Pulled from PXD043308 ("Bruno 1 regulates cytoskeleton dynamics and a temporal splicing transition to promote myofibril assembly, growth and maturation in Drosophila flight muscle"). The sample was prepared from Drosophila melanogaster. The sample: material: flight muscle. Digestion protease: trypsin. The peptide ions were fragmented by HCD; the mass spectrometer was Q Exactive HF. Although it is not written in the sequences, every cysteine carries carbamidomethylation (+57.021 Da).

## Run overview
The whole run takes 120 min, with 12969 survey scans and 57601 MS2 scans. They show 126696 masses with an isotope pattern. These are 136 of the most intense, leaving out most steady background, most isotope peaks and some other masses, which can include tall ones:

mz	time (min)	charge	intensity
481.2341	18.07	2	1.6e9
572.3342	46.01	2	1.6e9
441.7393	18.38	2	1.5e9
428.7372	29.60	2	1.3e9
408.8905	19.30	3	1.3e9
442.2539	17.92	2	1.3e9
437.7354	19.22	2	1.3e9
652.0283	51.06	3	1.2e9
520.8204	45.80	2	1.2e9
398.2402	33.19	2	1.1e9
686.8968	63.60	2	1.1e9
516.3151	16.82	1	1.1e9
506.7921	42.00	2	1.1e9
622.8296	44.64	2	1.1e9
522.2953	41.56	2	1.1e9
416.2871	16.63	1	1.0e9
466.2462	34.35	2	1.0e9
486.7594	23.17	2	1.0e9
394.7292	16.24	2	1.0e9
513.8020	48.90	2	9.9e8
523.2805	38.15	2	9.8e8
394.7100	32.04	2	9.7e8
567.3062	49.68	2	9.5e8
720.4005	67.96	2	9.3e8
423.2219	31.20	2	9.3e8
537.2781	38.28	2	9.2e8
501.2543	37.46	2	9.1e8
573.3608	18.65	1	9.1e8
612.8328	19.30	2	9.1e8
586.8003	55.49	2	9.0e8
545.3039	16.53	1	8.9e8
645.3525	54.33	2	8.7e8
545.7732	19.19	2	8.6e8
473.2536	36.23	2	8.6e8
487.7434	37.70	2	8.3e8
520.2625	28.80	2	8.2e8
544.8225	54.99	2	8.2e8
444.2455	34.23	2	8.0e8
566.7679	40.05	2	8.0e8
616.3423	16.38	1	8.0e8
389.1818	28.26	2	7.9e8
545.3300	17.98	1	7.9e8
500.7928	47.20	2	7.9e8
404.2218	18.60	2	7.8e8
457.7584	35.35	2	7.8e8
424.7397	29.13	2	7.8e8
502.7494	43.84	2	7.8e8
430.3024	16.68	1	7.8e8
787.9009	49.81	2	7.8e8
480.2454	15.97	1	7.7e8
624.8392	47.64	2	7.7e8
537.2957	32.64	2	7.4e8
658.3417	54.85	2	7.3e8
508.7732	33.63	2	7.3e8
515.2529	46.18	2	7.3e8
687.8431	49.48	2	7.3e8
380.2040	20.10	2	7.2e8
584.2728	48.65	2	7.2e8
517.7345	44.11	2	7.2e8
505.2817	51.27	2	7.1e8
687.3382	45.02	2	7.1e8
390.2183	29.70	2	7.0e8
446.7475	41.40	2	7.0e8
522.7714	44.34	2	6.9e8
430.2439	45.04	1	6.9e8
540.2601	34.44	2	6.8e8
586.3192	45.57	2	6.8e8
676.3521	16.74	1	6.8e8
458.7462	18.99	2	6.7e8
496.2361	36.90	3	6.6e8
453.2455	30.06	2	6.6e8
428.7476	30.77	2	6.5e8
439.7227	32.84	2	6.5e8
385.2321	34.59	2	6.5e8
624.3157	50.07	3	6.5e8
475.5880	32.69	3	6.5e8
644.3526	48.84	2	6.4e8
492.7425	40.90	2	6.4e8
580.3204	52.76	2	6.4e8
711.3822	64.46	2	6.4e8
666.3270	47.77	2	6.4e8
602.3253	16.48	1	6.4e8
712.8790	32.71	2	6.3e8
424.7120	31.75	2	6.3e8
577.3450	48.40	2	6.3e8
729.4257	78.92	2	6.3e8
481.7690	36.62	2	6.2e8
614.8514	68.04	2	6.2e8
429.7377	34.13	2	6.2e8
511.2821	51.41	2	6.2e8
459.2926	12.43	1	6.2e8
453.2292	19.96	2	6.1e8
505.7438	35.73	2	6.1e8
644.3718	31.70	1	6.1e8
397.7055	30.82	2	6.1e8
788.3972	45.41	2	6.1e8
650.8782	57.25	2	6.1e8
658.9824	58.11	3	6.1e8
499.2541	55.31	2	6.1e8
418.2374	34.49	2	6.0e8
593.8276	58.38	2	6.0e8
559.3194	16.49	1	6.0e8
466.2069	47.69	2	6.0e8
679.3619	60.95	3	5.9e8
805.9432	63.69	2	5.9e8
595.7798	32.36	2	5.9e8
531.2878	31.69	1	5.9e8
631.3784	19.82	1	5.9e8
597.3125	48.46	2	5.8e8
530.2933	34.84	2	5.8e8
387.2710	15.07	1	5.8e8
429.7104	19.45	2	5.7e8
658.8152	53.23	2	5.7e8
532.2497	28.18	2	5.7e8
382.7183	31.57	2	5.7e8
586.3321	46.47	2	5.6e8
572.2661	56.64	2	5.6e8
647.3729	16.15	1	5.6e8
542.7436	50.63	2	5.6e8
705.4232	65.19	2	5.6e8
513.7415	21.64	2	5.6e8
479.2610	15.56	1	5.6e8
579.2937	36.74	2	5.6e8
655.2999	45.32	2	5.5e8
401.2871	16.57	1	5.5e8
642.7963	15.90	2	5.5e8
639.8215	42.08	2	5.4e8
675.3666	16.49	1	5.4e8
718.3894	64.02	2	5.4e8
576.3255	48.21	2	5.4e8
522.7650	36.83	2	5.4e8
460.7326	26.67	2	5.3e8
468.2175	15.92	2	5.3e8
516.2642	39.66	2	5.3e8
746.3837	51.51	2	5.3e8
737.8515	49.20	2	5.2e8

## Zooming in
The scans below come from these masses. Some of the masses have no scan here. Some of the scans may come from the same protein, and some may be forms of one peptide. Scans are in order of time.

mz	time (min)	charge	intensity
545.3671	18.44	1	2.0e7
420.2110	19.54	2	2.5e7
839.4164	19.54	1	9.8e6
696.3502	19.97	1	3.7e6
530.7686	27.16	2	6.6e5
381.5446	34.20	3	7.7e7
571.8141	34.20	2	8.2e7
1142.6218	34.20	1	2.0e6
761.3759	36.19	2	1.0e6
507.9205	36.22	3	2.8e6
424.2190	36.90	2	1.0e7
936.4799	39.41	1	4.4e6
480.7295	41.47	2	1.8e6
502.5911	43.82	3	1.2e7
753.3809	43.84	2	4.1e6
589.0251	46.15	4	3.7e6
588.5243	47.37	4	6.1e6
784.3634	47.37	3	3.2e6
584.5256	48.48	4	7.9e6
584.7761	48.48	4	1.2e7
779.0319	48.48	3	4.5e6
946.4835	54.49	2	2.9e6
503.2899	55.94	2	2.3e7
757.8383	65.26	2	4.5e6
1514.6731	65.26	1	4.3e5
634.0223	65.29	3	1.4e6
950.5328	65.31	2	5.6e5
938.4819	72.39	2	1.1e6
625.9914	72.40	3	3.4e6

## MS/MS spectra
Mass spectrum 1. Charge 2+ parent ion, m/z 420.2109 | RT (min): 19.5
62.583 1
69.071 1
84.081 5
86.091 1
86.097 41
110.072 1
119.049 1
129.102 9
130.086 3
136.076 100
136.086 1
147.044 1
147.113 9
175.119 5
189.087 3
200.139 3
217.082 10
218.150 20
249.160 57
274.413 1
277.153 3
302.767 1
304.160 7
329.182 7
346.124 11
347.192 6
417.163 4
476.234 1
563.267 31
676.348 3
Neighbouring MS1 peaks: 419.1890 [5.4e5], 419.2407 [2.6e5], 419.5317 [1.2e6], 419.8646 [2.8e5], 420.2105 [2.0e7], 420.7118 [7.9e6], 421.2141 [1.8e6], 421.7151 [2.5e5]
Peak annotations:
mz,ion
147.11,y1 +K
218.15,y2 +A
347.19,y3 +E
476.23,y4 +E
563.27,y5 +S
676.35,y6 +I
277.15,b2 +YI
129.10,y1-H2O
130.09,y1-NH3
200.14,y2-H2O
329.18,y3-H2O
249.16,a2
189.09,internal SE-CO
217.08,internal SE
346.12,internal SEE
417.16,internal SEEA
84.08,immonium K-NH3
86.10,immonium L/I
136.08,immonium Y
Peptide call: YISEEAK
Match confidence: confident, 99%

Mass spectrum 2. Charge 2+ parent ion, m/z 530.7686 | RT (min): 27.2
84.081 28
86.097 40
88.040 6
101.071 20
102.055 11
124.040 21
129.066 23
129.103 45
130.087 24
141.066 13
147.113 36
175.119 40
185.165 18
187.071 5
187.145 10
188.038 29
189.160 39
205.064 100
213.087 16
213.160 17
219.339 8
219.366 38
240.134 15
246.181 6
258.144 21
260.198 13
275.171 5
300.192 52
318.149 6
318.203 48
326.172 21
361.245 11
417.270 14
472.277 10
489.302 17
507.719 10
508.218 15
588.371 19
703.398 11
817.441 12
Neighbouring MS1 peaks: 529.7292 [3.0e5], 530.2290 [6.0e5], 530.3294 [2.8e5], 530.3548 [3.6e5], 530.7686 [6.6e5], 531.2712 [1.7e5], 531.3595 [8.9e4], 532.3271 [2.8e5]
Peak annotations:
mz,ion
147.11,y1 +K
260.20,y2 +L
361.25,y3 +T
489.30,y4 +Q
588.37,y5 +V
703.40,y6 +D
817.44,y7 +N
129.07,b2 +AG
129.10,y1-H2O
130.09,y1-NH3
472.28,y4-NH3
101.07,a2
84.08,immonium K-NH3
86.10,immonium L/I
88.04,immonium D
Peptide call: AGDNDVQTLK
Match confidence: confident, 99%

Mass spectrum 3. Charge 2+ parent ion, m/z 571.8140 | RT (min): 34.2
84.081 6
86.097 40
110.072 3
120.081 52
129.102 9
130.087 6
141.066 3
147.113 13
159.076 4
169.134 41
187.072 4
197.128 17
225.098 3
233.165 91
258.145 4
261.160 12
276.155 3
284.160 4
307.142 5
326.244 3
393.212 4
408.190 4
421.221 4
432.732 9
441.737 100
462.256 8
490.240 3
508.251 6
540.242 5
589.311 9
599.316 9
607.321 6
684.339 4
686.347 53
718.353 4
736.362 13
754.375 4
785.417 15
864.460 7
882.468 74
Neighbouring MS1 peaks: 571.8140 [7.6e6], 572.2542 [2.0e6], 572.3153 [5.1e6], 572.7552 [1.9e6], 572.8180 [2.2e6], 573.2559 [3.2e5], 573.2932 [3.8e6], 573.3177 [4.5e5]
Peak annotations:
mz,ion
147.11,y1 +K
276.16,y2 +E
462.26,y4 +SV
599.32,y5 +H
686.35,y6 +S
785.42,y7 +V
393.21,y7++
882.47,y8 +P
441.74,y8++
261.16,b2 +FI
129.10,y1-H2O
130.09,y1-NH3
258.15,y2-H2O
864.46,y8-H2O
432.73,y8-H2O++
233.17,a2
169.13,internal PV-CO
197.13,internal PV
225.10,internal SH
284.16,internal PVS
421.22,internal PVSH
508.25,internal PVSHS
607.32,internal PVSHSV
84.08,immonium K-NH3
86.10,immonium L/I
110.07,immonium H
120.08,immonium F
Peptide call: FIPVSHSVEK
Match confidence: confident, 99%

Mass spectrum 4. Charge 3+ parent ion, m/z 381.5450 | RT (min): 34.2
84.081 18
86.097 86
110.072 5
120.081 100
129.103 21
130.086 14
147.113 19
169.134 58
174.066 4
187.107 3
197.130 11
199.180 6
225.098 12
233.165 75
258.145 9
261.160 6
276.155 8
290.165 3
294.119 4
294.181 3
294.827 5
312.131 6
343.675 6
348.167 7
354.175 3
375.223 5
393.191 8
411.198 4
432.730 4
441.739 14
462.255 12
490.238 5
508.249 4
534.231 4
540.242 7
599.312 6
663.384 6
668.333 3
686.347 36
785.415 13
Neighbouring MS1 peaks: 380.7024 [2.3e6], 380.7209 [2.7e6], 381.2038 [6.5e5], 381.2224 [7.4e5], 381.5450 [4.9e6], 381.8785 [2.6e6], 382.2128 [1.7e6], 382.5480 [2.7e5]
Same neutral mass as scan 3, at another charge and at about the same time. Shared peaks include scan 3's b2, y1, y2, y4, y5, y6, y7 and y8++.
Peak annotations:
mz,ion
147.11,y1 +K
276.16,y2 +E
375.22,y3 +V
462.26,y4 +S
599.31,y5 +H
686.35,y6 +S
343.68,y6++
785.42,y7 +V
441.74,y8++ +P
294.83,y8+++
261.16,b2 +FI
129.10,y1-H2O
130.09,y1-NH3
258.15,y2-H2O
668.33,y6-H2O
432.73,y8-H2O++
233.17,a2
169.13,internal PV-CO
187.11,internal VS
197.13,internal PV
225.10,internal SH
294.12,internal SHS-H2O
312.13,internal SHS
411.20,internal VSHS
508.25,internal PVSHS
84.08,immonium K-NH3
86.10,immonium L/I
110.07,immonium H
120.08,immonium F
Peptide call: FIPVSHSVEK
Match confidence: confident, 99%

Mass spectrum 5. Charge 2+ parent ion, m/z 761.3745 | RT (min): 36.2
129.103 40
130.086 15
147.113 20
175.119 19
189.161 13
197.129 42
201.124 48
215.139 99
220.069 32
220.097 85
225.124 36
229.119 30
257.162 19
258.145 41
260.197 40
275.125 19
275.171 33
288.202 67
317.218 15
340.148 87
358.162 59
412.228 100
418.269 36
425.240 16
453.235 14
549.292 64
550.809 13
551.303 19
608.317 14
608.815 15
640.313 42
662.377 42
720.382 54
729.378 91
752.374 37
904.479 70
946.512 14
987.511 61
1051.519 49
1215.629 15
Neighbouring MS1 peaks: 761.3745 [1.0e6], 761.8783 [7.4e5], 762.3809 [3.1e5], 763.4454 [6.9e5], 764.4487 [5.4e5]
Peak annotations:
mz,ion
147.11,y1 +K
275.17,y2 +Q
412.23,y3 +H
549.29,y4 +H
662.38,y5 +L
904.48,y7 +NQ
1051.52,y8 +M[+15.9949]
640.31,y10++ +DI
358.16,b3 +EID
129.10,y1-H2O
130.09,y1-NH3
257.16,y2-H2O
258.15,y2-NH3
987.51,y8-CH4SO
1215.63,y10-CH4SO
608.32,y10-CH4SO++
225.12,b2-H2O
340.15,b3-H2O
453.24,b4-H2O
215.14,a2
729.38,parent-CH4SO++
752.37,parent-H2O++
201.12,internal ID-CO
229.12,internal ID
275.13,internal HH
608.82,y10-CH4SO++ iso1
Peptide call: EIDIM[+15.9949]NQLHHQK
Match confidence: confident, 99%

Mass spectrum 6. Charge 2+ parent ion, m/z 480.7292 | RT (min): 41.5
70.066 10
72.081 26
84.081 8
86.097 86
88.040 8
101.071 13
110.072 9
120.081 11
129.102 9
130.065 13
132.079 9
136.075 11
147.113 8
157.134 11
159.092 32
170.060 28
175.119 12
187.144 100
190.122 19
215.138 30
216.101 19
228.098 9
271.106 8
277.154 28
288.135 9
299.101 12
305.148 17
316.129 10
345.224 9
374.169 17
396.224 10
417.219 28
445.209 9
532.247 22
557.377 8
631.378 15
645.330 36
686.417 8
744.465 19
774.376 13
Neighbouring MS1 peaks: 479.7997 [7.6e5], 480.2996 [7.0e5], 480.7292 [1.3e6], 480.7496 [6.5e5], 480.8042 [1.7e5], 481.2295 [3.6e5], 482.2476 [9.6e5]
Peak annotations:
mz,ion
175.12,y1 +R
417.22,y4 +ANG
532.25,y5 +D
645.33,y6 +I
774.38,y7 +E
316.13,b2 +WE
288.14,a2
86.10,immonium L/I
88.04,immonium D
159.09,immonium W
Peptide call: WEIDANGR
Match confidence: confident, 99%

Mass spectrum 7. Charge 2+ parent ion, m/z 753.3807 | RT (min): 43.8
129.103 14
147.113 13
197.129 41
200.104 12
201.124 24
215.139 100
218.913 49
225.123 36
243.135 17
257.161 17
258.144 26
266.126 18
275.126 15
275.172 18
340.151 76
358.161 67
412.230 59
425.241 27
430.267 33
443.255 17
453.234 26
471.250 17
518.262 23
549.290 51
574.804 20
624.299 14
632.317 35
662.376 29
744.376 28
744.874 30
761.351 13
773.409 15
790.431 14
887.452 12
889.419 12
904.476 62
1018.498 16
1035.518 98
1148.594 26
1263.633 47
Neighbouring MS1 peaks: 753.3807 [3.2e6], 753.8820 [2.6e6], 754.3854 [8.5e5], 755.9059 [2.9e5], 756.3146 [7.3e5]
Against scan 5, the neutral mass is about 15.99 Da lighter. Shared peaks include scan 5's b3, y1, y2, y3, y4, y5 and y7. Moved by the same mass, divided by the ion's charge: scan 5's y8 to 1035.52, y10++ to 632.32.
Peak annotations:
mz,ion
147.11,y1 +K
275.17,y2 +Q
412.23,y3 +H
549.29,y4 +H
662.38,y5 +L
790.43,y6 +Q
904.48,y7 +N
1035.52,y8 +M
518.26,y8++
1148.59,y9 +I
574.80,y9++
1263.63,y10 +D
632.32,y10++
243.14,b2 +EI
358.16,b3 +D
471.25,b4 +I
129.10,y1-H2O
257.16,y2-H2O
258.14,y2-NH3
773.41,y6-NH3
887.45,y7-NH3
1018.50,y8-NH3
225.12,b2-H2O
340.15,b3-H2O
453.23,b4-H2O
215.14,a2
744.38,parent-H2O++
744.87,parent-NH3++
266.13,internal HQ
275.13,internal HH
Peptide call: EIDIMNQLHHQK
Match confidence: confident, 99%

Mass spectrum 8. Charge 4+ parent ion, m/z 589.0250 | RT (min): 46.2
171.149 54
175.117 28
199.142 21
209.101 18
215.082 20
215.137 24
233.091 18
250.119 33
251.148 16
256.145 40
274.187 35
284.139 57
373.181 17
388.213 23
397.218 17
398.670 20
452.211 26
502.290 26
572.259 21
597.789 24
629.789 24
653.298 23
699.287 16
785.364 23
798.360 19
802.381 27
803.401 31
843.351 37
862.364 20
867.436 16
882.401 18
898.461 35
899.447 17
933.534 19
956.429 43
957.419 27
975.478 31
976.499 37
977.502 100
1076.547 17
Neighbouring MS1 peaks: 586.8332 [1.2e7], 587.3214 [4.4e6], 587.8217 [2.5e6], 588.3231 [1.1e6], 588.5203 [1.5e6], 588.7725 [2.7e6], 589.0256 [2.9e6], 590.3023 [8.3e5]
Peak annotations:
mz,ion
452.21,y4
862.36,y8
629.79,y11++ +PWL
233.09,b2 +MT
843.35,b7
956.43,b8 +L
388.21,y4-CH4SO
572.26,y5-NH3
798.36,y8-CH4SO
957.42,y9-H2O
597.79,y11-CH4SO++
802.38,y14-H2O++
882.40,y15-H2O++
215.08,b2-H2O
Peptide call: MTAHECLLHPWLTGDHSAM[+15.9949]K as its M+2 isotope
Match confidence: probable, 85%

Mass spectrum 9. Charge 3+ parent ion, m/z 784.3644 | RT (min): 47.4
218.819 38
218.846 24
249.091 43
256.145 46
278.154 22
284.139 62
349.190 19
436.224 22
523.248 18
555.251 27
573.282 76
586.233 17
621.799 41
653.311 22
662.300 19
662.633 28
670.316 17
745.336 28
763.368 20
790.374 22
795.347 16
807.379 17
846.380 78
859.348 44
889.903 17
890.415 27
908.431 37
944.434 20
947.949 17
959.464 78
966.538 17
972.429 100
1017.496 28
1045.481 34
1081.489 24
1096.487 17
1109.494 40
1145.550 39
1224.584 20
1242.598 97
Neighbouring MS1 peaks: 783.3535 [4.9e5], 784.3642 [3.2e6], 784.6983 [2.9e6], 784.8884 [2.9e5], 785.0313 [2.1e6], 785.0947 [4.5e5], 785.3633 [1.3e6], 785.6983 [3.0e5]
Peak annotations:
mz,ion
278.15,y2 +MK
349.19,y3 +A
436.22,y4 +S
573.28,y5 +H
745.34,y7 +GD
846.38,y8 +T
959.46,y9 +L
1145.55,y10 +W
1242.60,y11 +P
621.80,y11++
947.95,y16++
249.09,b2 +M[+15.9949]T
586.23,b5 +AHE
859.35,b7 +CL
972.43,b8 +L
1109.49,b9 +H
555.25,b9++
889.90,b15++
1224.58,y11-H2O
795.35,b7-CH4SO
908.43,b8-CH4SO
944.43,a8
1081.49,a9
256.15,internal PW-CO
284.14,internal PW
Peptide call: M[+15.9949]TAHECLLHPWLTGDHSAMK
Match confidence: confident, 99%

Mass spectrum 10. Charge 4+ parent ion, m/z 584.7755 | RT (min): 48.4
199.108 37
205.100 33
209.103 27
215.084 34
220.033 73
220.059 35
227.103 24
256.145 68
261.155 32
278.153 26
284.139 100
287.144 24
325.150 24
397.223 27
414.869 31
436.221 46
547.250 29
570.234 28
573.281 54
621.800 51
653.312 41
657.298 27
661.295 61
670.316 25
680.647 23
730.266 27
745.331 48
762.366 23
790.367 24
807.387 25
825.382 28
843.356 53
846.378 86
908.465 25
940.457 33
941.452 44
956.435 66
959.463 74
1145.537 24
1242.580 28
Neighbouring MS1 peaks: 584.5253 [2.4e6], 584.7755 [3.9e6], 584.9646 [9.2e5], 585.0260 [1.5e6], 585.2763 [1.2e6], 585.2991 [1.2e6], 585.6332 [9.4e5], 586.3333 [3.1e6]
Peak annotations:
mz,ion
278.15,y2 +MK
436.22,y4 +SA
573.28,y5 +H
287.14,y5++
745.33,y7 +GD
846.38,y8 +T
959.46,y9 +L
1145.54,y10 +W
621.80,y11++ +P
414.87,y11+++
570.23,b5
730.27,b6 +C
843.36,b7 +L
956.44,b8 +L
547.25,b9++ +H
941.45,y9-H2O
215.08,b2-H2O
205.10,a2
209.10,internal AH
256.15,internal PW-CO
284.14,internal PW
397.22,internal PWL
670.32,internal PWLTGD
Peptide call: MTAHECLLHPWLTGDHSAMK as its M+1 isotope
Match confidence: confident, 99%

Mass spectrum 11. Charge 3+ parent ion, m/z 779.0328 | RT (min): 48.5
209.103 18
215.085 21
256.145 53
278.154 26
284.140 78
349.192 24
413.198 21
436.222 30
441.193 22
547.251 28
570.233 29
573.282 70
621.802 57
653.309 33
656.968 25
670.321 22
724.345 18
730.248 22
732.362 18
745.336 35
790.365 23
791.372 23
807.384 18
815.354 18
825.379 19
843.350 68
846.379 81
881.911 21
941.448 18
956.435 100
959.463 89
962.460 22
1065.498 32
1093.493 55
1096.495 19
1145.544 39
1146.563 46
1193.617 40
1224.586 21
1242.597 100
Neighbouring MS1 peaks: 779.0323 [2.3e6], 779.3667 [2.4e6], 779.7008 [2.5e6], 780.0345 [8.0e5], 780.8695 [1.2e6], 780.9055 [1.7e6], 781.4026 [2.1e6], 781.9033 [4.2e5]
Relative to scan 9, this peptide measures about 15.99 Da lighter. Shared peaks include scan 9's y4, y5, y7, y8, y9, y10, y11 and y11++. Moved by the same mass, divided by the ion's charge: scan 9's b5 to 570.23, b7 to 843.35, b8 to 956.44, b9 to 1093.49, b9++ to 547.25.
Peak annotations:
mz,ion
278.15,y2 +MK
349.19,y3 +A
436.22,y4 +S
573.28,y5 +H
745.34,y7 +GD
846.38,y8 +T
959.46,y9 +L
1145.54,y10 +W
1242.60,y11 +P
621.80,y11++
441.19,b4
570.23,b5 +E
843.35,b7 +CL
956.44,b8 +L
1093.49,b9 +H
547.25,b9++
881.91,b15++
941.45,y9-H2O
1224.59,y11-H2O
215.09,b2-H2O
413.20,a4
815.35,a7
1065.50,a9
209.10,internal AH
256.15,internal PW-CO
284.14,internal PW
670.32,internal PWLTGD
Peptide call: MTAHECLLHPWLTGDHSAMK
Match confidence: confident, 99%

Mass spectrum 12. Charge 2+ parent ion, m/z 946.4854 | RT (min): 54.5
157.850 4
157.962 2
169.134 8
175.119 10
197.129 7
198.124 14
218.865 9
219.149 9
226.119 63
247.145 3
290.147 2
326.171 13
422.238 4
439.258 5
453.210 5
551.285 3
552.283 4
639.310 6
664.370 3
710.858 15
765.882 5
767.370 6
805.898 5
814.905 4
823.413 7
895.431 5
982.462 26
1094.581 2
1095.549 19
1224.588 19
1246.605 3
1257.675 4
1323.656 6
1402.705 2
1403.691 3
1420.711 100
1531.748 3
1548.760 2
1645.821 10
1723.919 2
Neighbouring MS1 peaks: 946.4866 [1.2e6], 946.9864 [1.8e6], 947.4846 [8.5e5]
Peak annotations:
mz,ion
175.12,y1 +R
290.15,y2 +D
453.21,y3 +Y
552.28,y4 +V
639.31,y5 +S
767.37,y6 +Q
895.43,y7 +Q
982.46,y8 +S
1095.55,y9 +I
1224.59,y10 +E
1323.66,y11 +V
1420.71,y12 +P
710.86,y12++
1548.76,y13 +Q
1645.82,y14 +P
823.41,y14++
247.15,b2 +FV
1402.71,y12-H2O
1403.69,y12-NH3
1531.75,y13-NH3
765.88,y13-H2O++
814.91,y14-NH3++
219.15,a2
169.13,internal VP-CO
197.13,internal VP
198.12,internal PQ-CO
226.12,internal PQ
326.17,internal PVE
422.24,internal VPQP
439.26,internal PVEI
551.29,internal PQPVE
664.37,internal PQPVEI
Peptide call: FVPQPVEISQQSVYDR
Match confidence: confident, 99%

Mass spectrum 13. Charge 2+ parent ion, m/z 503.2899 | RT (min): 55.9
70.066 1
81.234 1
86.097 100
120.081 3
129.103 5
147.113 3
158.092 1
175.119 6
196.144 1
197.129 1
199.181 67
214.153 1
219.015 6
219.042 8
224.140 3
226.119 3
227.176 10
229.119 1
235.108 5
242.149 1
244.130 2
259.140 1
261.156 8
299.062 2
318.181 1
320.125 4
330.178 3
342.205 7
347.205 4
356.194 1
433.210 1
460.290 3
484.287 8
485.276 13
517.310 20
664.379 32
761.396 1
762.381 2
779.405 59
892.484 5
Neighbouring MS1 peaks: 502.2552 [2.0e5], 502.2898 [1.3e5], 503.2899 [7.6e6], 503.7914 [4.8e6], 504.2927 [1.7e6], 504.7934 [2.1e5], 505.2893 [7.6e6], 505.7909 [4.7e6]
Peak annotations:
mz,ion
175.12,y1 +R
347.21,y3 +AT
460.29,y4 +L
517.31,y5 +G
664.38,y6 +F
779.41,y7 +D
892.48,y8 +I
227.18,b2 +LI
342.21,b3 +D
158.09,y1-NH3
259.14,y2-NH3
330.18,y3-NH3
761.40,y7-H2O
762.38,y7-NH3
199.18,a2
229.12,internal ID
242.15,internal GLA
318.18,internal FGL
320.13,internal DFG
433.21,internal IDFG
86.10,immonium L/I
120.08,immonium F
Peptide call: LIDFGLATR
Match confidence: confident, 99%

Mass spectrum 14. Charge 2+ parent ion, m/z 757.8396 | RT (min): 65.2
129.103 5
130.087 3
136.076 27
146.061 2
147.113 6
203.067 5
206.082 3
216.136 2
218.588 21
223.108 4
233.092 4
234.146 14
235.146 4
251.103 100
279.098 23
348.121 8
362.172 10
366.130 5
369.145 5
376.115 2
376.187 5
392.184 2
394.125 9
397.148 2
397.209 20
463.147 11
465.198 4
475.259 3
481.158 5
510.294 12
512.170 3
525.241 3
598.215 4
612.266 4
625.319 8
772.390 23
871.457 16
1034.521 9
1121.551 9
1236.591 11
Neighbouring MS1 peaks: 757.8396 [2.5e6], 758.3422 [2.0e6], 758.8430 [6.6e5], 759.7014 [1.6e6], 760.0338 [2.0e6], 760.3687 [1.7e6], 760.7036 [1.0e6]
Peak annotations:
mz,ion
147.11,y1 +K
234.15,y2 +S
397.21,y3 +Y
510.29,y4 +I
625.32,y5 +D
772.39,y6 +F
871.46,y7 +V
1034.52,y8 +Y
1121.55,y9 +S
1236.59,y10 +D
279.10,b2 +DY
394.13,b3 +D
481.16,b4 +S
129.10,y1-H2O
130.09,y1-NH3
216.14,y2-H2O
376.12,b3-H2O
463.15,b4-H2O
251.10,a2
366.13,a3
203.07,internal DS
362.17,internal VFD
376.19,internal FDI
392.18,internal DIY
465.20,internal DSYV
475.26,internal VFDI
136.08,immonium Y
Peptide call: DYDSYVFDIYSK
Match confidence: confident, 99%

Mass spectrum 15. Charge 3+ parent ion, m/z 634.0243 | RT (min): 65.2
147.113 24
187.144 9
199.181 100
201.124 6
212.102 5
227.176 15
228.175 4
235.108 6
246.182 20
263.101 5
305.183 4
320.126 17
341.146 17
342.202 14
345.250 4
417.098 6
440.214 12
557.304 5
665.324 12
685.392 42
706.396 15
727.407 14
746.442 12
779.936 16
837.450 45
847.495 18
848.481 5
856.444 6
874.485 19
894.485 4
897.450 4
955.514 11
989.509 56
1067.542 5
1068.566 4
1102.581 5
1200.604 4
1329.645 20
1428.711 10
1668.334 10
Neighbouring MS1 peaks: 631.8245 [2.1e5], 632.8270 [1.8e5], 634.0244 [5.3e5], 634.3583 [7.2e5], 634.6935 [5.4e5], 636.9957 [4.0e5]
Peak annotations:
mz,ion
147.11,y1 +K
246.18,y2 +V
345.25,y3 +V
685.39,y6 +PNE
706.40,y13++
779.94,y14++ +F
837.45,y15++ +D
227.18,b2 +LI
342.20,b3 +D
199.18,a2
212.10,internal PN
235.11,internal DF-CO
263.10,internal DF
320.13,internal DFG
341.15,internal PNE
440.21,internal LDPN
Peptide call: LIDFGLATRLDPNEVVK
Match confidence: probable, 90%

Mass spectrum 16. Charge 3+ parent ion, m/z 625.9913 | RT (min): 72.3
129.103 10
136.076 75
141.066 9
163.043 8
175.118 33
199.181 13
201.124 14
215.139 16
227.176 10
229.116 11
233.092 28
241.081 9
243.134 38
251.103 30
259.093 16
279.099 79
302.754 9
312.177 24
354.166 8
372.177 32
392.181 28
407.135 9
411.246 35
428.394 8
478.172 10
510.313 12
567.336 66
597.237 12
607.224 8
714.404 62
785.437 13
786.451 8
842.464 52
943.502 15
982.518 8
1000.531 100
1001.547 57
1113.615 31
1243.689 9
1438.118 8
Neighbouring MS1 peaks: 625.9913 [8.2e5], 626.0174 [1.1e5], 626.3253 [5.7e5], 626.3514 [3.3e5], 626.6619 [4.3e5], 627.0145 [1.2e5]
Peak annotations:
mz,ion
175.12,y1 +R
312.18,y2 +H
411.25,y3 +V
510.31,y4 +V
567.34,y5 +G
714.40,y6 +F
785.44,y7 +A
842.46,y8 +G
943.50,y9 +T
1000.53,y10 +G
1113.62,y11 +I
279.10,b2 +YD
392.18,b3 +I
982.52,y10-H2O
251.10,a2
199.18,internal IL-CO
201.12,internal DI-CO
215.14,internal LE-CO
227.18,internal IL
229.12,internal DI
241.08,internal EE-H2O
243.13,internal LE
259.09,internal EE
354.17,internal LEE-H2O
372.18,internal LEE
136.08,immonium Y
Peptide call: YDILEEIGTGAFGVVHR
Match confidence: confident, 99%

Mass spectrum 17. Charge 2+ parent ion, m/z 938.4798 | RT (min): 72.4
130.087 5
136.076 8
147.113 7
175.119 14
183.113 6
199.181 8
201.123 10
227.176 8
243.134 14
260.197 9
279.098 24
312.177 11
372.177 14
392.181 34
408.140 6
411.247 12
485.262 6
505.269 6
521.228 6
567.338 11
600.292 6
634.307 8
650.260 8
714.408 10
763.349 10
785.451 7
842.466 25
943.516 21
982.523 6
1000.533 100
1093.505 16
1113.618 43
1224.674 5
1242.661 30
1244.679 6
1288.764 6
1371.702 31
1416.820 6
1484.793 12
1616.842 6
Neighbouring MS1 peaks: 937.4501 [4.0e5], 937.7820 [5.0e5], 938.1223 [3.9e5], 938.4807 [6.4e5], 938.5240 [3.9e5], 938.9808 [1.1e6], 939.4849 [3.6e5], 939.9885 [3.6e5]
Same neutral mass as scan 16, in a different charge state and at about the same time. The peaks in common include that scan's y3, y5, y6, y7, y8, y9, y10 and y11.
Peak annotations:
mz,ion
175.12,y1 +R
312.18,y2 +H
411.25,y3 +V
567.34,y5 +GV
714.41,y6 +F
785.45,y7 +A
842.47,y8 +G
943.52,y9 +T
1000.53,y10 +G
1113.62,y11 +I
1242.66,y12 +E
1371.70,y13 +E
1484.79,y14 +L
279.10,b2 +YD
392.18,b3 +I
505.27,b4 +L
634.31,b5 +E
763.35,b6 +E
982.52,y10-H2O
199.18,internal IL-CO
227.18,internal IL
243.13,internal LE
372.18,internal LEE
485.26,internal ILEE
136.08,immonium Y
Peptide call: YDILEEIGTGAFGVVHR
Match confidence: confident, 99%

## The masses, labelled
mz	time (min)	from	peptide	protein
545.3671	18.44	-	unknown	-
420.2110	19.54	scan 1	YISEEAK	Bent, isoform I (L0MN91)
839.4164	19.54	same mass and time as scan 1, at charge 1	YISEEAK	Bent, isoform I (L0MN91)
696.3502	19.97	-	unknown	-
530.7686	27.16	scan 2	AGDNDVQTLK	Bent, isoform I (L0MN91)
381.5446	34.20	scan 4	FIPVSHSVEK	Bent, isoform I (L0MN91)
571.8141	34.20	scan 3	FIPVSHSVEK	Bent, isoform I (L0MN91)
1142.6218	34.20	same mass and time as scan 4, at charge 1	FIPVSHSVEK	Bent, isoform I (L0MN91)
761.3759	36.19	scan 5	EIDIM[+15.9949]NQLHHQK	Bent, isoform I (L0MN91)
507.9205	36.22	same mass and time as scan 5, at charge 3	EIDIM[+15.9949]NQLHHQK	Bent, isoform I (L0MN91)
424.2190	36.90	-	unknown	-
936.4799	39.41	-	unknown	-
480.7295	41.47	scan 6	WEIDANGR	Bent, isoform I (L0MN91)
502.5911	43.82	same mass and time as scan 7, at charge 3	EIDIMNQLHHQK	Bent, isoform I (L0MN91)
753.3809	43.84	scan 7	EIDIMNQLHHQK	Bent, isoform I (L0MN91)
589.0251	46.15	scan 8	MTAHECLLHPWLTGDHSAM[+15.9949]K as its M+2 isotope	Bent, isoform I (L0MN91)
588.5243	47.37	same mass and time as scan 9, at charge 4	M[+15.9949]TAHECLLHPWLTGDHSAMK	Bent, isoform I (L0MN91)
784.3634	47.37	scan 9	M[+15.9949]TAHECLLHPWLTGDHSAMK	Bent, isoform I (L0MN91)
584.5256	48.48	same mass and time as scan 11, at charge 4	MTAHECLLHPWLTGDHSAMK	Bent, isoform I (L0MN91)
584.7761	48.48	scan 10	MTAHECLLHPWLTGDHSAMK as its M+1 isotope	Bent, isoform I (L0MN91)
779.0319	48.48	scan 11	MTAHECLLHPWLTGDHSAMK	Bent, isoform I (L0MN91)
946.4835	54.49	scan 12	FVPQPVEISQQSVYDR	Bent, isoform I (L0MN91)
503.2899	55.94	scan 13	LIDFGLATR	Bent, isoform I (L0MN91)
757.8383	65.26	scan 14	DYDSYVFDIYSK	Bent, isoform I (L0MN91)
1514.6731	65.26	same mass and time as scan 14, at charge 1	DYDSYVFDIYSK	Bent, isoform I (L0MN91)
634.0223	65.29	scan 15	LIDFGLATRLDPNEVVK	Bent, isoform I (L0MN91)
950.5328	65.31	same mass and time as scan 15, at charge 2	LIDFGLATRLDPNEVVK	Bent, isoform I (L0MN91)
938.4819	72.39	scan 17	YDILEEIGTGAFGVVHR	Bent, isoform I (L0MN91)
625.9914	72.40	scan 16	YDILEEIGTGAFGVVHR	Bent, isoform I (L0MN91)

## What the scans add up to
- Scans 1, 2, 3, 4, 5, 6, 7, 8, 9, 10, 11, 12, 13, 14, 15, 16 and 17: 11 peptides of Bent, isoform I (bt, L0MN91). These scans cover residues 7875-7882, 7894-7938, 7952-7961, 7967-7978, 8061-8077, 8120-8129, 8145-8151 and 8166-8185 of its 8866 residues.